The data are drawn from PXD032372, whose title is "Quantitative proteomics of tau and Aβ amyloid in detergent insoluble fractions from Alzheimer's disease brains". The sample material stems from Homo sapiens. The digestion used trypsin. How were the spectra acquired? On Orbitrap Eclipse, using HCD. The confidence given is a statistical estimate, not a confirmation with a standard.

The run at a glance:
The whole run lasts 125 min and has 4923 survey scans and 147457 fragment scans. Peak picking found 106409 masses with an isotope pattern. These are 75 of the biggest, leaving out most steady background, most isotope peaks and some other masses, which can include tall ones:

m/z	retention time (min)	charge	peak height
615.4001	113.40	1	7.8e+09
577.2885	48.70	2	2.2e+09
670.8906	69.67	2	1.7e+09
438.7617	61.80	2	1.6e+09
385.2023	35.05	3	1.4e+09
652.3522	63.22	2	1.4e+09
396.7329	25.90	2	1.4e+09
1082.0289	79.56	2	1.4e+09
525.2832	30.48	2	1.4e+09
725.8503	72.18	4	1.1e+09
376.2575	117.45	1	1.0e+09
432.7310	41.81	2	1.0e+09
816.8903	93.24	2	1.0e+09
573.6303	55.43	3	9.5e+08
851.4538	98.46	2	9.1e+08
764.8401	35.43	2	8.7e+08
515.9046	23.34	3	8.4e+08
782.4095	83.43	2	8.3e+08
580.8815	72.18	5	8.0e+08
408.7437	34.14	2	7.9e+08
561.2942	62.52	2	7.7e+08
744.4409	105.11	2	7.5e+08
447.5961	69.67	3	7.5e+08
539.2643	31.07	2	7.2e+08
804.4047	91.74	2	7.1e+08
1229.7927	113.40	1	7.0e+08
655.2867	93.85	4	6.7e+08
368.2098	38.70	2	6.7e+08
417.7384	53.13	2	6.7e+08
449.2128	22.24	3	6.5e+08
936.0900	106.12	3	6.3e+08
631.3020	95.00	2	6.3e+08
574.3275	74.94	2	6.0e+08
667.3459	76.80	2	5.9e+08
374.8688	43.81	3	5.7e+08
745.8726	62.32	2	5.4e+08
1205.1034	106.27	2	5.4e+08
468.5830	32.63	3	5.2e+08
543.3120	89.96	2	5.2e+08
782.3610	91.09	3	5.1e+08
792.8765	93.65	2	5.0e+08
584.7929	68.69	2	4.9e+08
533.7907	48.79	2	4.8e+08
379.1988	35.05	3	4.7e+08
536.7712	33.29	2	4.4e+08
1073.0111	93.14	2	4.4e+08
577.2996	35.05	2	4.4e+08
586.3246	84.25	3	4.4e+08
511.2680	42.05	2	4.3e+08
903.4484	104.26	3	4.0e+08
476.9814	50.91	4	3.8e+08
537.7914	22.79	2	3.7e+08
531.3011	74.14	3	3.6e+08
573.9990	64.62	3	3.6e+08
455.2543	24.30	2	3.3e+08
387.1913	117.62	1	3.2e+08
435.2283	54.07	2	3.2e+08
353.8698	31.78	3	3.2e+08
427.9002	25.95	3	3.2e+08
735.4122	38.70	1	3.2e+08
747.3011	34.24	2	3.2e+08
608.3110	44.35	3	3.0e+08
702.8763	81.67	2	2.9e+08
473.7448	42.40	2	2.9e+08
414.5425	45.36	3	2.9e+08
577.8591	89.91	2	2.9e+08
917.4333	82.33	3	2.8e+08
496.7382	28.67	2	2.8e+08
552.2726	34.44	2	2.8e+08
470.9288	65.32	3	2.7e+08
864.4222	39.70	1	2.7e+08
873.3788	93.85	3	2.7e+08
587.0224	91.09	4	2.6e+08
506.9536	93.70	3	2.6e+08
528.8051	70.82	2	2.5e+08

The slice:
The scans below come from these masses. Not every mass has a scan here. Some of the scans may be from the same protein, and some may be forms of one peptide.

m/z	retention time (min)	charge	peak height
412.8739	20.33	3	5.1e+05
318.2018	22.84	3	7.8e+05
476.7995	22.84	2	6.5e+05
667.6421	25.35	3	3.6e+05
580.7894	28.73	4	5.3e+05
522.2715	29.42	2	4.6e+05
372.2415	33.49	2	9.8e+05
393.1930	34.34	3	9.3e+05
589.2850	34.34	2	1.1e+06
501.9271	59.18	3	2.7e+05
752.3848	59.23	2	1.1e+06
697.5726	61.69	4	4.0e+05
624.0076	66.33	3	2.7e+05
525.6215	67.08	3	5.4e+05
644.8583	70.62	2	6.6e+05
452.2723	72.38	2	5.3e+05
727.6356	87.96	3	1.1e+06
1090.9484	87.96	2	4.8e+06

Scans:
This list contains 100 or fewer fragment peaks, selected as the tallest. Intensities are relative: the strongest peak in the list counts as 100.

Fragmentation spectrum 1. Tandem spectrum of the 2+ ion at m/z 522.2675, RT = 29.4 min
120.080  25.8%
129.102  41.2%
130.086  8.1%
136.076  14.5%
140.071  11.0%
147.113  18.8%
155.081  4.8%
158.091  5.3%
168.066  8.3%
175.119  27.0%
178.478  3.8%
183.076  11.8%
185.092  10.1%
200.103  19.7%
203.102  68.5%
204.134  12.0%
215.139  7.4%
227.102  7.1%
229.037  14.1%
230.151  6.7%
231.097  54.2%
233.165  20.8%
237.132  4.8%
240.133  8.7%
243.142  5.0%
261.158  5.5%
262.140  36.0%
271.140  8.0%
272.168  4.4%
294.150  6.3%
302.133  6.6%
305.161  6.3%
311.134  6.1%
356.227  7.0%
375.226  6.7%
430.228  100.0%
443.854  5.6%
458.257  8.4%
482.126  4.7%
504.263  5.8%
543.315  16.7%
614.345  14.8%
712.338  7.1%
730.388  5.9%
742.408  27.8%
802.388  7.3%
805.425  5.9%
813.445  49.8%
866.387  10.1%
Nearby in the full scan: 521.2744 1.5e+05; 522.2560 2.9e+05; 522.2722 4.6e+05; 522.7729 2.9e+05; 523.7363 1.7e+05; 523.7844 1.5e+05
Matched peaks:
- y1-H2O, 129.102
- y1-NH3, 130.086
- y1, 147.113
- internal AGA, 200.103
- a2, 203.102
- y2, 204.134
- internal PE, 227.102
- b2, 231.097
- internal AGAA, 271.140
- b3, 302.133
- y4, 430.228
- y5, 543.315
- y6, 614.345
- y8, 742.408
- y9, 813.445
ID: TEAGAALPEGK
Confidence: 90%
Source protein: Regulating synaptic membrane exocytosis protein 1 (RIMS1, Q86UR5)

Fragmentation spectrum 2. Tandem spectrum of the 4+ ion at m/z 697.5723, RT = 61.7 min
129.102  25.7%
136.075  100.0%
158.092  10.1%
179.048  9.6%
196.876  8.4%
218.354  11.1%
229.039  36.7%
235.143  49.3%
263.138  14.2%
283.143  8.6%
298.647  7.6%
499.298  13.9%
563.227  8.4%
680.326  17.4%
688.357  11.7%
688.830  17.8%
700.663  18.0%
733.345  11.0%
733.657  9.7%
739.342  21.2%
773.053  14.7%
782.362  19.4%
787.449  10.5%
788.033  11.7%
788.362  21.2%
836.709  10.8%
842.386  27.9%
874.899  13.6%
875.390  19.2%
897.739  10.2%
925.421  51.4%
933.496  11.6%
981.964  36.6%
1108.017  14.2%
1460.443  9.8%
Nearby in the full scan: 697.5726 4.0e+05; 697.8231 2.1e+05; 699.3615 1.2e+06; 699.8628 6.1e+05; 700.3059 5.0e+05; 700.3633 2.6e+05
Matched peaks:
- y1-H2O, 129.102
- immonium Y, 136.075
- a2, 235.143
- b2, 263.138
- internal YFN[+0.9840]H, 563.227
- y20+++, 700.663
- y15++, 782.362
- y22+++, 788.033
- y22+++ isotope, 788.362
- y23+++, 842.386
- y17++, 874.899
- y18++, 925.421
- y19++, 981.964
- y21++, 1108.017
ID: VYYFN[+0.9840]HITNASQWERPSGNSSSGGK
Confidence: 80%
Alternative assignments: something else [20%]
Source protein: Peptidyl-prolyl cis-trans isomerase NIMA-interacting 1 (PIN1, Q13526), if the peptide is right

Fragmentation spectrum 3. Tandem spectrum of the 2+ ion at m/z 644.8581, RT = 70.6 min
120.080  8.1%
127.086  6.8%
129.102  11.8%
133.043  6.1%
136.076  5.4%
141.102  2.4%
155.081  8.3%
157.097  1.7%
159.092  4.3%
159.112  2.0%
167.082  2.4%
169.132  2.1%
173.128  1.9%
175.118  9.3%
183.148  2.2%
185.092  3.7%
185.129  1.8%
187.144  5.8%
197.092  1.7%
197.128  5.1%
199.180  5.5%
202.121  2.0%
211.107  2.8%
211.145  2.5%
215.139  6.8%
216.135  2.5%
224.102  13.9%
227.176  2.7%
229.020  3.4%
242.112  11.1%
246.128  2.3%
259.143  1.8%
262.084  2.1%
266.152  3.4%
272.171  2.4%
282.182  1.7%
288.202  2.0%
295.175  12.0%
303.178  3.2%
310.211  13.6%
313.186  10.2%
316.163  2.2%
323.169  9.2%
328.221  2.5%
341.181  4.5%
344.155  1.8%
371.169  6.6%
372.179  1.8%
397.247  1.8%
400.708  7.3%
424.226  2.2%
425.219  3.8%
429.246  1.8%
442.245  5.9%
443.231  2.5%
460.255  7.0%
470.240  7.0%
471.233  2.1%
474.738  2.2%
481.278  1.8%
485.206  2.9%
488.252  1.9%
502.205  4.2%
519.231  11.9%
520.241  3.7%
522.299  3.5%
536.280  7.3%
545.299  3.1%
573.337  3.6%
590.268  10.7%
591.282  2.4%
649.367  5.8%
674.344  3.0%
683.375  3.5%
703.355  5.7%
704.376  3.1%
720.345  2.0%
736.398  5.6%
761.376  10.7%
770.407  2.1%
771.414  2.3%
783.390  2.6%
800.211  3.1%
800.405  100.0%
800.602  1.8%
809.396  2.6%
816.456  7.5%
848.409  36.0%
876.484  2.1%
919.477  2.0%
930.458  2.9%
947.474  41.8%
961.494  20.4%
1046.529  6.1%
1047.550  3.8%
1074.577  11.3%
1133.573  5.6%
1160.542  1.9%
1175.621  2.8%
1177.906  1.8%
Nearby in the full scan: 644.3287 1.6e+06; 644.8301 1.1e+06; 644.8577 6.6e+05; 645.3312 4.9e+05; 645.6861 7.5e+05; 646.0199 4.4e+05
Matched peaks:
- y1, 175.118
- a2, 187.144
- b2-H2O, 197.128
- b2, 215.139
- y2, 303.178
- b3-H2O, 310.211
- b3, 328.221
- y4, 545.299
- y5, 674.344
- y6, 761.376
- y7, 848.409
- y8, 961.494
- y9, 1074.577
- y10, 1175.621
ID: LTLLSSELEQR
Confidence: 99%
Source protein: Coiled-coil domain-containing protein 92 (CCDC92, Q53HC0)
Probably co-isolated: GPSVFPLAPC[+57.0215]SR, 2+, precursor 644.33. Ions: b2 155.081, b3 242.112, b4 341.181, b5 488.252, y4 519.231, y5 590.268, y6 703.355, y7 800.405, y8 947.474, y10 1133.573

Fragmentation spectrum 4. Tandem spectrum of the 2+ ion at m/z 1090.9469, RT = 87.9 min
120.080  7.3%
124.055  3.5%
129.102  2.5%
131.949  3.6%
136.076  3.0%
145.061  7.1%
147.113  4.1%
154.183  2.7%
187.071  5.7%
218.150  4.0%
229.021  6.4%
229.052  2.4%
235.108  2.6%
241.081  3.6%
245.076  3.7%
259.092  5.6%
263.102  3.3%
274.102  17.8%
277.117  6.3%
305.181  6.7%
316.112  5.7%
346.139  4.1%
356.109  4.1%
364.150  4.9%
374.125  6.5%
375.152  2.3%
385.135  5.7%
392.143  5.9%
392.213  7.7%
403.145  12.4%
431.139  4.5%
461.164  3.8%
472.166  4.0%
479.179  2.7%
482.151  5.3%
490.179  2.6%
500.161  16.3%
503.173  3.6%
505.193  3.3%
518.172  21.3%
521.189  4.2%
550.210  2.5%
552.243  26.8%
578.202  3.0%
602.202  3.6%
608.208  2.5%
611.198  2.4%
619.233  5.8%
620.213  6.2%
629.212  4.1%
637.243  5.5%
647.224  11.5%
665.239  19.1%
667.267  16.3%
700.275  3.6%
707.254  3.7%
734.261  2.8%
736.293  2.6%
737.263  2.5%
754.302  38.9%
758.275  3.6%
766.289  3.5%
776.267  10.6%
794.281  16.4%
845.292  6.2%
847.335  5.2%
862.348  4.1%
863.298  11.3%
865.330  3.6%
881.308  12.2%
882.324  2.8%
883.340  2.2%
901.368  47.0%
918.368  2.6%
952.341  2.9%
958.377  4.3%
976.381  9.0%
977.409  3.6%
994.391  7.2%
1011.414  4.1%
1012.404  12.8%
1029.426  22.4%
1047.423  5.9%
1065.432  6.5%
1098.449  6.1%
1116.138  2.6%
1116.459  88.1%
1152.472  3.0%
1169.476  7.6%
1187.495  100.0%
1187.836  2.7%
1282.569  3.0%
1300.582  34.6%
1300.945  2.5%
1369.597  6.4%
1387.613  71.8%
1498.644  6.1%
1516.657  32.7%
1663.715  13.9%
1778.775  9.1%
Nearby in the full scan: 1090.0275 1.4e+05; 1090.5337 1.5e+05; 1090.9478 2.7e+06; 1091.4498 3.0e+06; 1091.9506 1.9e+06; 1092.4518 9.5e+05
Matched peaks:
- immonium F, 120.080
- y1-H2O, 129.102
- b2, 145.061
- y1, 147.113
- internal GE, 187.071
- y2, 218.150
- internal FS, 235.108
- internal EE-H2O, 241.081
- internal ED, 245.076
- internal EE, 259.092
- internal DF, 263.102
- b3, 274.102
- internal FE, 277.117
- y3, 305.181
- internal GEE, 316.112
- internal FES-H2O, 346.139
- internal FES, 364.150
- a4, 375.152
- b4-H2O, 385.135
- internal EDF, 392.143
- y4, 392.213
- b4, 403.145
- internal GEED, 431.139
- internal DFES, 479.179
- a5, 490.179
- b5-H2O, 500.161
- b5, 518.172
- internal EEDF, 521.189
- y5, 552.243
- a6, 637.243
- b6-H2O, 647.224
- b6, 665.239
- y6, 667.267
- y7-H2O, 736.293
- y7, 754.302
- a7, 766.289
- b7-H2O, 776.267
- b7, 794.281
- b8-H2O, 863.298
- b8, 881.308
- y8, 901.368
- b9-H2O, 976.381
- b9, 994.391
- y9-H2O, 1011.414
- y9-NH3, 1012.404
- y9, 1029.426
- y19++, 1047.423
- b10, 1065.432
- y10-H2O, 1098.449
- y10, 1116.459
- b11, 1152.472
- y11-H2O, 1169.476
- y11, 1187.495
- y12-H2O, 1282.569
- y12, 1300.582
- y13-H2O, 1369.597
- y13, 1387.613
- y14-H2O, 1498.644
- y14, 1516.657
- y15, 1663.715
ID: SGEEDFESLASQFSDC[+57.0215]SSAK
Confidence: 99%
Source protein: Peptidyl-prolyl cis-trans isomerase NIMA-interacting 1 (PIN1, Q13526)

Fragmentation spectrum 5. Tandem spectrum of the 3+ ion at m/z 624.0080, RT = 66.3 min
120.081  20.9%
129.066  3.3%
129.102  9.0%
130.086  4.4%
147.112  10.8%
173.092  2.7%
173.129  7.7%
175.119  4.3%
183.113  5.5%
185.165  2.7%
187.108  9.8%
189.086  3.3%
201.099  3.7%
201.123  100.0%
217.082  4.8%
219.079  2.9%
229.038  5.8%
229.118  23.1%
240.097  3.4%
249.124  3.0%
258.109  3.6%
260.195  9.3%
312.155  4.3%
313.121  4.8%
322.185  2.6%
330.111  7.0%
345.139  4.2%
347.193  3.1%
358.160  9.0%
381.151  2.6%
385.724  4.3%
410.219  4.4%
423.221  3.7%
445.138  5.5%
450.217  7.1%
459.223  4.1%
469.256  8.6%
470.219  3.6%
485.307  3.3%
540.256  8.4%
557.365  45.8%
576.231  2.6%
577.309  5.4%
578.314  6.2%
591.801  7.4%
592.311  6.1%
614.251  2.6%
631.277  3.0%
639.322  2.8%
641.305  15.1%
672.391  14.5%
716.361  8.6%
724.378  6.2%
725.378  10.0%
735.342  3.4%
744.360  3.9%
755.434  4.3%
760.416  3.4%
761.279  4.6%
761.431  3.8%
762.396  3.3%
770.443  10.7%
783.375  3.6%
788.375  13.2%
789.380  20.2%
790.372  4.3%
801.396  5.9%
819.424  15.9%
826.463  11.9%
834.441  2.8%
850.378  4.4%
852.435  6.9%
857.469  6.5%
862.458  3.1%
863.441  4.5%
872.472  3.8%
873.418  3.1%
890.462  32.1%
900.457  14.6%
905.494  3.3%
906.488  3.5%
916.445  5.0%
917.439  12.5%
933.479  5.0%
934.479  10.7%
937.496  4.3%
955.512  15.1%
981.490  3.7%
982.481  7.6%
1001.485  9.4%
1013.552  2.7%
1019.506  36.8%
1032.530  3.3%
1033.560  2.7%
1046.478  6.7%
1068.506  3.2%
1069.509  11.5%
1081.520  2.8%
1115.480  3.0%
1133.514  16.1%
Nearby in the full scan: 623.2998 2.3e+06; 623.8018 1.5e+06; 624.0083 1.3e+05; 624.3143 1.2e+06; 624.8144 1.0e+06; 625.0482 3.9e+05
Matched peaks:
- y1-H2O, 129.102
- y1-NH3, 130.086
- y1, 147.112
- y2, 260.195
- y8++, 385.724
- y5, 485.307
- y8, 770.443
- b7-H2O, 783.375
- b7, 801.396
- y9, 857.469
- b17++, 862.458
- b8, 900.457
- b9, 1013.552
ID: MERPSISVISPTSPGALK
Confidence: 90%
Source protein: Regulating synaptic membrane exocytosis protein 1 (RIMS1, Q86UR5)

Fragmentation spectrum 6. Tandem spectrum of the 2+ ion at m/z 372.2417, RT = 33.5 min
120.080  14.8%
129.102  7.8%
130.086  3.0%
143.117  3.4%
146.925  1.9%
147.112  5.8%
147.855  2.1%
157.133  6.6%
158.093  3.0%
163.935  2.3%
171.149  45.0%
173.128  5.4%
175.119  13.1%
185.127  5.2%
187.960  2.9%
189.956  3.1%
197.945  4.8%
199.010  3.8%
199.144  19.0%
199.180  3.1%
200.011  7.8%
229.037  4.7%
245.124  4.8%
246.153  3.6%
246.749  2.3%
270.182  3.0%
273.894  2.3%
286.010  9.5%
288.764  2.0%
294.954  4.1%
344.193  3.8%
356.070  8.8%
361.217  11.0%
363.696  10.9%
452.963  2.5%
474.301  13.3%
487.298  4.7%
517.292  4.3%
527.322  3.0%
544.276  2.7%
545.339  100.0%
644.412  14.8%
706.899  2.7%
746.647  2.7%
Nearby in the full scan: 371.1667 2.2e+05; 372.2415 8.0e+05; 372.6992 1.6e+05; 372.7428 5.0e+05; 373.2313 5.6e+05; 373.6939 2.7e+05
Matched peaks:
- internal AI-CO, 157.133
- y1-NH3, 158.093
- a2, 171.149
- y1, 175.119
- internal AI, 185.127
- b2, 199.144
- y2-NH3, 245.124
- b3, 270.182
- y3-NH3, 344.193
- y3, 361.217
- y4, 474.301
- y5, 545.339
- y6, 644.412
ID: VVAIVSR
Confidence: 99%
Source protein: Regulating synaptic membrane exocytosis protein 1 (RIMS1, Q86UR5)

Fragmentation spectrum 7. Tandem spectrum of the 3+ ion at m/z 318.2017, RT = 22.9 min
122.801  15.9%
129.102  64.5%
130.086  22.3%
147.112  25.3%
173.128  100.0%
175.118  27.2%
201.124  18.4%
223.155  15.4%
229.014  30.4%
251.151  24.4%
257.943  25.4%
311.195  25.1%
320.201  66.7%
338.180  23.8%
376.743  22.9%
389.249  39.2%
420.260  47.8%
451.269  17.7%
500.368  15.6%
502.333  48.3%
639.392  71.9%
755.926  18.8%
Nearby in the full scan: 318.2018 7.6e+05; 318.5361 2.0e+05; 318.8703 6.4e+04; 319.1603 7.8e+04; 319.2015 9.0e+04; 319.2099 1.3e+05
Matched peaks:
- y1-H2O, 129.102
- y1-NH3, 130.086
- y1, 147.112
- a2, 173.128
- b2, 201.124
- internal IH-CO, 223.155
- internal IH, 251.151
- y5++, 320.201
- internal SIH, 338.180
- y6++, 376.743
- y3, 389.249
- y7++, 420.260
- b4, 451.269
- y4, 502.333
- y5, 639.392
ID: LSIHINKK
Confidence: 99%
Source protein: Metabotropic glutamate receptor 5 (GRM5, P41594)

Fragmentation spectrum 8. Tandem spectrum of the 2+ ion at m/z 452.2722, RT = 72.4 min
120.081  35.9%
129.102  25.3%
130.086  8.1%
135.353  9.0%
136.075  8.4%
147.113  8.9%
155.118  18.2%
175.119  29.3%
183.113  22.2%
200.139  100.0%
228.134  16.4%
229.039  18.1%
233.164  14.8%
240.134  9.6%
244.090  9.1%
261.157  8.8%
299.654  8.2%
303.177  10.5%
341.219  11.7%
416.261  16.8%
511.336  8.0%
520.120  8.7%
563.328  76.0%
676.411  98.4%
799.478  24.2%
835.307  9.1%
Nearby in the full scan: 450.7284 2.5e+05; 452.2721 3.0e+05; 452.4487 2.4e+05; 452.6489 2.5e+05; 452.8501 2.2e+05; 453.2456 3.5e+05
Matched peaks:
- immonium F, 120.081
- y1, 175.119
- a2, 200.139
- b2, 228.134
- y2, 303.177
- b3, 341.219
- y3, 416.261
- y4, 563.328
- y5, 676.411
ID: NLLFLQR
Confidence: 90%
Source protein: Coiled-coil domain-containing protein 92 (CCDC92, Q53HC0)

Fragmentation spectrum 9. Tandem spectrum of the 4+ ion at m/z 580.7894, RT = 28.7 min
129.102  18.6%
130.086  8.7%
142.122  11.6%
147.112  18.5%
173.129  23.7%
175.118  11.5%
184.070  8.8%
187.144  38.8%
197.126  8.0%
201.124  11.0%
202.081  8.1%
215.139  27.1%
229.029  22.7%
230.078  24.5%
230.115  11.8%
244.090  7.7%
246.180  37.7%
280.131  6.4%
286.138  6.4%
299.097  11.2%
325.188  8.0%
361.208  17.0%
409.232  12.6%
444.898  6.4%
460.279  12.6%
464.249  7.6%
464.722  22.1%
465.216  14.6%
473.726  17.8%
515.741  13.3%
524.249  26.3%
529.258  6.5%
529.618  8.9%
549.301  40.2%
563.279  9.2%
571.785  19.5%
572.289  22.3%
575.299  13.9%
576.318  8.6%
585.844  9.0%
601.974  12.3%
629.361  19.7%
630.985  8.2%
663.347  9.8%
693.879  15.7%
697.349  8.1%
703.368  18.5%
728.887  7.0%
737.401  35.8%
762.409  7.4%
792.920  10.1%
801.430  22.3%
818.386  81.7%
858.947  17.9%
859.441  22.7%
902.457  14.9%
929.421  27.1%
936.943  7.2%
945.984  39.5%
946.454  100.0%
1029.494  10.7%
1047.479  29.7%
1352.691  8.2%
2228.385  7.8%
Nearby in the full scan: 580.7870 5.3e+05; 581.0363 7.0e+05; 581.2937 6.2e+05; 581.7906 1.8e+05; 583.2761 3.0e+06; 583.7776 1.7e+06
Matched peaks:
- y1, 175.118
- a2, 202.081
- b2, 230.078
- b3-H2O, 299.097
- y3, 409.232
- y10++, 585.844
- y16+++, 601.974
- y11++, 629.361
- y17+++, 630.985
- y12++, 693.879
- y13-NH3++, 728.887
- y13++, 737.401
- y14-NH3++, 792.920
- y14++, 801.430
- y15++, 858.947
- y15++ isotope, 859.441
- y16++, 902.457
- y17++, 945.984
ID: NDSLSSDQSESVRPSPPKPHR
Confidence: 90%
Source protein: Regulating synaptic membrane exocytosis protein 1 (RIMS1, Q86UR5)

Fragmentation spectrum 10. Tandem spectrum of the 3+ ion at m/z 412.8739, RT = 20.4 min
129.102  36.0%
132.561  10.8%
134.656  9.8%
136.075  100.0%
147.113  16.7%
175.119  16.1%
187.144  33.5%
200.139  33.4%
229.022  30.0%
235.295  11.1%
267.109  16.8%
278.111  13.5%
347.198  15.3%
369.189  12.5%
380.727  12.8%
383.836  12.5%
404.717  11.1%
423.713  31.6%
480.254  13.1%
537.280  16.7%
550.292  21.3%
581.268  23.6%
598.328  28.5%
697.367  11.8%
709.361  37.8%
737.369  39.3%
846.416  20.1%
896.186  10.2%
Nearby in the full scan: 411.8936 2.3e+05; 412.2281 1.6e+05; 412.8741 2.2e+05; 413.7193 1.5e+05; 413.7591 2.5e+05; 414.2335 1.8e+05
Matched peaks:
- immonium Y, 136.075
- y1, 175.119
- b2, 278.111
- y6++, 423.713
- y7++, 480.254
- y8++, 537.280
- y4, 581.268
- y5, 709.361
- y6, 846.416
ID: YNIHKDQYR
Confidence: 99%
Source protein: Regulating synaptic membrane exocytosis protein 1 (RIMS1, Q86UR5)

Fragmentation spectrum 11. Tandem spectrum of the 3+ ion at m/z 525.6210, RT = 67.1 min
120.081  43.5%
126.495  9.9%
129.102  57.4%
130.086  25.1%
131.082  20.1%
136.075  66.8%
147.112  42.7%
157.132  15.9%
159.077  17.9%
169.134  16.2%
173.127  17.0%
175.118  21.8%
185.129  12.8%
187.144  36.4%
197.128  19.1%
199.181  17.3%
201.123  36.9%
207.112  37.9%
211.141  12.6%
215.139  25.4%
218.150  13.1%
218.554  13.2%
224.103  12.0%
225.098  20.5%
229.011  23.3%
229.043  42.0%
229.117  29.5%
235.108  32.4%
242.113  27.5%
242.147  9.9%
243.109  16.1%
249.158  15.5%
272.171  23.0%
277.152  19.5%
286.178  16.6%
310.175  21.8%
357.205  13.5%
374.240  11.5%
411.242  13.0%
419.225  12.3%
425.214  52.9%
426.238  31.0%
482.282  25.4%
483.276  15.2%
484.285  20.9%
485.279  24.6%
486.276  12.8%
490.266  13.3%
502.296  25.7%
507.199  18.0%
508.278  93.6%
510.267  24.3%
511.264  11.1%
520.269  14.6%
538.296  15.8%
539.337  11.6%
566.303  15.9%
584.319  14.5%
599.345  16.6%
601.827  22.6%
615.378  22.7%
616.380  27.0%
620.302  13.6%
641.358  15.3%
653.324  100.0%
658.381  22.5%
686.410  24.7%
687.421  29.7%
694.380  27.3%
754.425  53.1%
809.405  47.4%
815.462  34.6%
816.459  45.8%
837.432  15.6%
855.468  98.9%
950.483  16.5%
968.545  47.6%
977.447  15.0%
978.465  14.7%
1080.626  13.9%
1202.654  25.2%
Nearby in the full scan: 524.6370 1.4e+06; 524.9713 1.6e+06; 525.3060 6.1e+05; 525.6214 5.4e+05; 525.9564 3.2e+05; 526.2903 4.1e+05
Matched peaks:
- y1-H2O, 129.102
- y1-NH3, 130.086
- a2, 131.082
- immonium Y, 136.075
- y1, 147.112
- b2, 159.077
- y2-NH3, 201.123
- y2, 218.150
- b3-H2O, 242.113
- internal TIA, 286.178
- y8-H2O++, 419.225
- y4, 426.238
- y5, 539.337
- y10++, 566.303
- y11++, 601.827
- y12++, 658.381
- y7, 754.425
- y8, 855.468
- y9, 968.545
- y11, 1202.654
ID: ASTIAYLTSQLHAAK
Confidence: 99%
Source protein: Coiled-coil domain-containing protein 92 (CCDC92, Q53HC0)
Probably co-isolated: HSSLIDIDSVPTYK, 3+, precursor 525.61. Ions: b2 225.098, y2 310.175, b4 425.214, y4 508.278, b5 538.296, b6 653.324, y6 694.380, y7 809.405

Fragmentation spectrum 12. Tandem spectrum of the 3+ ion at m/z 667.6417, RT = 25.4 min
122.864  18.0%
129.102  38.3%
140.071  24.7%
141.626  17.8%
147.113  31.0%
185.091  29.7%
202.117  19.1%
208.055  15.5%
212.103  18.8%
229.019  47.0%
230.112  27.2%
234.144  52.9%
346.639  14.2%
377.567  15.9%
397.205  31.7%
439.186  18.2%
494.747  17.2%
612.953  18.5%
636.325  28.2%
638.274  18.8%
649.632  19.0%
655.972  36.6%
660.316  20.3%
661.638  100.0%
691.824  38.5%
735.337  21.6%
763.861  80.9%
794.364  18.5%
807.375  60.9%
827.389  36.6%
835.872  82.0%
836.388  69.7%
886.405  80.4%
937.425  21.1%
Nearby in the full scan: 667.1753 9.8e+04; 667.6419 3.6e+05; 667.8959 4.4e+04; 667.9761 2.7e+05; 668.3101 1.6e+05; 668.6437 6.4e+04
Matched peaks:
- y1-H2O, 129.102
- y1, 147.113
- a2, 202.117
- b2-H2O, 212.103
- b2, 230.112
- y2, 234.144
- y3, 397.205
- p-H2O+++, 661.638
- y11++, 691.824
- y12++, 735.337
- y13++, 763.861
- b15-NH3++, 794.364
- y14++, 807.375
- y15++, 835.872
- y16++, 886.405
ID: QTTGSGSSQELDREQYSK
Confidence: 99%
Source protein: Regulating synaptic membrane exocytosis protein 1 (RIMS1, Q86UR5)

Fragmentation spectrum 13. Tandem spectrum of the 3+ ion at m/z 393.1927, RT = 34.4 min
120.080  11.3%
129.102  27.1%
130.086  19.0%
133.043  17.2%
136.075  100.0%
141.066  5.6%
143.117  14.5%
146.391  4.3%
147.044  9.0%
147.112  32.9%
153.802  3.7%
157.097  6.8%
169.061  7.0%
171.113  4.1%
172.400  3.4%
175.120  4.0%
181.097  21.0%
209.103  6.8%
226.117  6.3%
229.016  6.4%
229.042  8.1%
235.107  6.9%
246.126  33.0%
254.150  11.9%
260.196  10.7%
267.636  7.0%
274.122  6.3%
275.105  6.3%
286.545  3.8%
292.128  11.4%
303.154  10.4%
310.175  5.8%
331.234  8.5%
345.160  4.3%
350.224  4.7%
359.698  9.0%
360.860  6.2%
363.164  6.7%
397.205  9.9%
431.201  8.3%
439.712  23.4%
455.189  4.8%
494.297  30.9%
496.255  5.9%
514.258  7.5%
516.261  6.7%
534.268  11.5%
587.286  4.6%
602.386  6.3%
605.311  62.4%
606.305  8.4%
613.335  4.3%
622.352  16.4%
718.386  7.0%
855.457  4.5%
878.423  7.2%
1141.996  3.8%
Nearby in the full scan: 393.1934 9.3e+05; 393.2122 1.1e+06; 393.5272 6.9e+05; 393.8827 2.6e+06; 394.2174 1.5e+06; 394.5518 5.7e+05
Matched peaks:
- y1-H2O, 129.102
- y1-NH3, 130.086
- immonium C(cam), 133.043
- immonium Y, 136.075
- internal GI-CO, 143.117
- y1, 147.112
- b2-H2O, 169.061
- internal GI, 171.113
- internal AH, 209.103
- internal IC[+57.0215]-CO, 246.126
- y4++, 267.636
- internal IC[+57.0215], 274.122
- y5++, 303.154
- y2, 310.175
- internal C[+57.0215]IA, 345.160
- y6++, 359.698
- y3, 397.205
- y7-NH3++, 431.201
- y7++, 439.712
- y8++, 496.255
- y4-H2O, 516.261
- y4, 534.268
- y5-H2O, 587.286
- y5, 605.311
- y6, 718.386
- y7, 878.423
ID: EGIC[+57.0215]IAHSYK
Confidence: 99%
Source protein: Metabotropic glutamate receptor 5 (GRM5, P41594)

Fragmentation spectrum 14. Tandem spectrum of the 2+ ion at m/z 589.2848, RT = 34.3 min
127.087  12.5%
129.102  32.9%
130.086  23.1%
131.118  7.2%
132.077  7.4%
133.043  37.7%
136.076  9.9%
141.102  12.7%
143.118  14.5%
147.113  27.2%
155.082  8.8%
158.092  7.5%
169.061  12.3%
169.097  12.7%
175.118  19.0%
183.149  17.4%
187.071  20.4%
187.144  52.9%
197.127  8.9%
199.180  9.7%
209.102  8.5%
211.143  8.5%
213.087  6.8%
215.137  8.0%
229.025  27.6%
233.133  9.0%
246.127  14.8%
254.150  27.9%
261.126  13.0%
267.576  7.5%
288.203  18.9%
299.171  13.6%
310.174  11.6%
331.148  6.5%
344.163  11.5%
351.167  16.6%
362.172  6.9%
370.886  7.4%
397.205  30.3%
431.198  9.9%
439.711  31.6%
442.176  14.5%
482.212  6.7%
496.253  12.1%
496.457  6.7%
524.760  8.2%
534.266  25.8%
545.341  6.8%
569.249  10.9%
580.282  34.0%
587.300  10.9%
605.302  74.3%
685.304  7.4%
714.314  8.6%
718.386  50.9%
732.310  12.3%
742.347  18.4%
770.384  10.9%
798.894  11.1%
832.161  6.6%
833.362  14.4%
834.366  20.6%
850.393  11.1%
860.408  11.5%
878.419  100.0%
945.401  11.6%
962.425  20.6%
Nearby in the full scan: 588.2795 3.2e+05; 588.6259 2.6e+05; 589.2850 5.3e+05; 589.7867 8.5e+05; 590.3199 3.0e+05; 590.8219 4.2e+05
The same neutral mass as scan 13, in a different charge state and at about the same time. The peaks in common include scan 13's y2, y3, y4, y5, y6, y7, y7++ and y8++.
Matched peaks:
- y1-H2O, 129.102
- y1-NH3, 130.086
- immonium C(cam), 133.043
- immonium Y, 136.076
- y1, 147.113
- b2-H2O, 169.061
- b2, 187.071
- internal AH, 209.102
- y2, 310.174
- y3, 397.205
- y7-NH3++, 431.198
- y7++, 439.711
- b4-H2O, 442.176
- internal C[+57.0215]IAH, 482.212
- y8++, 496.253
- y9++, 524.760
- y4, 534.266
- p-H2O++, 580.282
- y5-H2O, 587.300
- y5, 605.302
- y6, 718.386
- b8-H2O, 850.393
- y7-H2O, 860.408
- y7, 878.419
ID: EGIC[+57.0215]IAHSYK
Confidence: 99%
Source protein: Metabotropic glutamate receptor 5 (GRM5, P41594)

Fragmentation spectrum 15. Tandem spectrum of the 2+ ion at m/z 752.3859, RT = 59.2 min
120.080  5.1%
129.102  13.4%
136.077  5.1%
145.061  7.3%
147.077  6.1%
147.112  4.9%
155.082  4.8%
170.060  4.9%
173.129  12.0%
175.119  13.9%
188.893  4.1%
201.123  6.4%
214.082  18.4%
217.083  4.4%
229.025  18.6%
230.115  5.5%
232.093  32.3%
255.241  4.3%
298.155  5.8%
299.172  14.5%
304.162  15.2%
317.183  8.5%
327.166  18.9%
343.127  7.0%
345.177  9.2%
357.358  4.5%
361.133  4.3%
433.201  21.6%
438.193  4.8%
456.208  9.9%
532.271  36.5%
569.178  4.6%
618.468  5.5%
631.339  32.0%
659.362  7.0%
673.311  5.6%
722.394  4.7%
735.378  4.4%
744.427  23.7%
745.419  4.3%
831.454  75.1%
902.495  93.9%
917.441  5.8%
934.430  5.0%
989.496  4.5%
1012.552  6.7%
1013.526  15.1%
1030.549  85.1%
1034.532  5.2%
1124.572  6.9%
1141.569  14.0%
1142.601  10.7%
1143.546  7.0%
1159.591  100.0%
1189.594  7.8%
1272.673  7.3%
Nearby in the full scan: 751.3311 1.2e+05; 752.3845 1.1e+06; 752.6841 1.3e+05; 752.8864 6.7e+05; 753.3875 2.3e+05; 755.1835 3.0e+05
Matched peaks:
- b2, 145.061
- internal SI-CO, 173.129
- y1, 175.119
- internal SI, 201.123
- b3-H2O, 214.082
- b3, 232.093
- y2, 304.162
- a4, 317.183
- b4-H2O, 327.166
- b4, 345.177
- y3, 433.201
- b5-H2O, 456.208
- y4, 532.271
- y5, 631.339
- b7, 673.311
- y6, 744.427
- y7, 831.454
- y8, 902.495
- y9-H2O, 1012.552
- y9-NH3, 1013.526
- y9, 1030.549
- y10-H2O, 1141.569
- y10, 1159.591
- y11, 1272.673
ID: SGSIEQASLVVEER
Confidence: 99%
Source protein: Regulating synaptic membrane exocytosis protein 1 (RIMS1, Q86UR5)

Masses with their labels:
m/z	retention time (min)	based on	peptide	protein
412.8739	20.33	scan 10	YNIHKDQYR	RIMS1
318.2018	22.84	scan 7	LSIHINKK	GRM5
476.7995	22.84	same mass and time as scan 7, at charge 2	LSIHINKK	GRM5
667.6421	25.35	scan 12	QTTGSGSSQELDREQYSK	RIMS1
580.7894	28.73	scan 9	NDSLSSDQSESVRPSPPKPHR	RIMS1
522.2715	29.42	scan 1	TEAGAALPEGK	RIMS1
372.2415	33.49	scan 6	VVAIVSR	RIMS1
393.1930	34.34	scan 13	EGIC[+57.0215]IAHSYK	GRM5
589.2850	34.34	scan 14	EGIC[+57.0215]IAHSYK	GRM5
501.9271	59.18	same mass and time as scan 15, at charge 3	SGSIEQASLVVEER	RIMS1
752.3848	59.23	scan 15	SGSIEQASLVVEER	RIMS1
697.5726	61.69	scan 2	VYYFN[+0.9840]HITNASQWERPSGNSSSGGK (uncertain)	PIN1, if the peptide is right
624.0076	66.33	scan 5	MERPSISVISPTSPGALK	RIMS1
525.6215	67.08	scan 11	ASTIAYLTSQLHAAK	CCDC92
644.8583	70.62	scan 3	LTLLSSELEQR	CCDC92
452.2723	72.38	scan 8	NLLFLQR	CCDC92
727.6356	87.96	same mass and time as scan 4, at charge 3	SGEEDFESLASQFSDC[+57.0215]SSAK	PIN1
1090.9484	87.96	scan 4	SGEEDFESLASQFSDC[+57.0215]SSAK	PIN1

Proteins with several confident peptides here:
- Scans 1, 5, 6, 9, 10, 12 and 15: 7 peptides of Regulating synaptic membrane exocytosis protein 1 (RIMS1, Q86UR5). These scans cover residues 398-408, 498-518, 719-736, 1278-1291, 1304-1330 and 1438-1444 of its 1692 residues.
- Scans 3, 8 and 11: 3 peptides of Coiled-coil domain-containing protein 92 (CCDC92, Q53HC0). These scans cover residues 33-39 and 141-166 of its 331 residues.
- Scans 7, 13 and 14: 2 peptides of Metabotropic glutamate receptor 5 (GRM5, P41594). These scans cover residues 238-247 and 933-940 of its 1212 residues.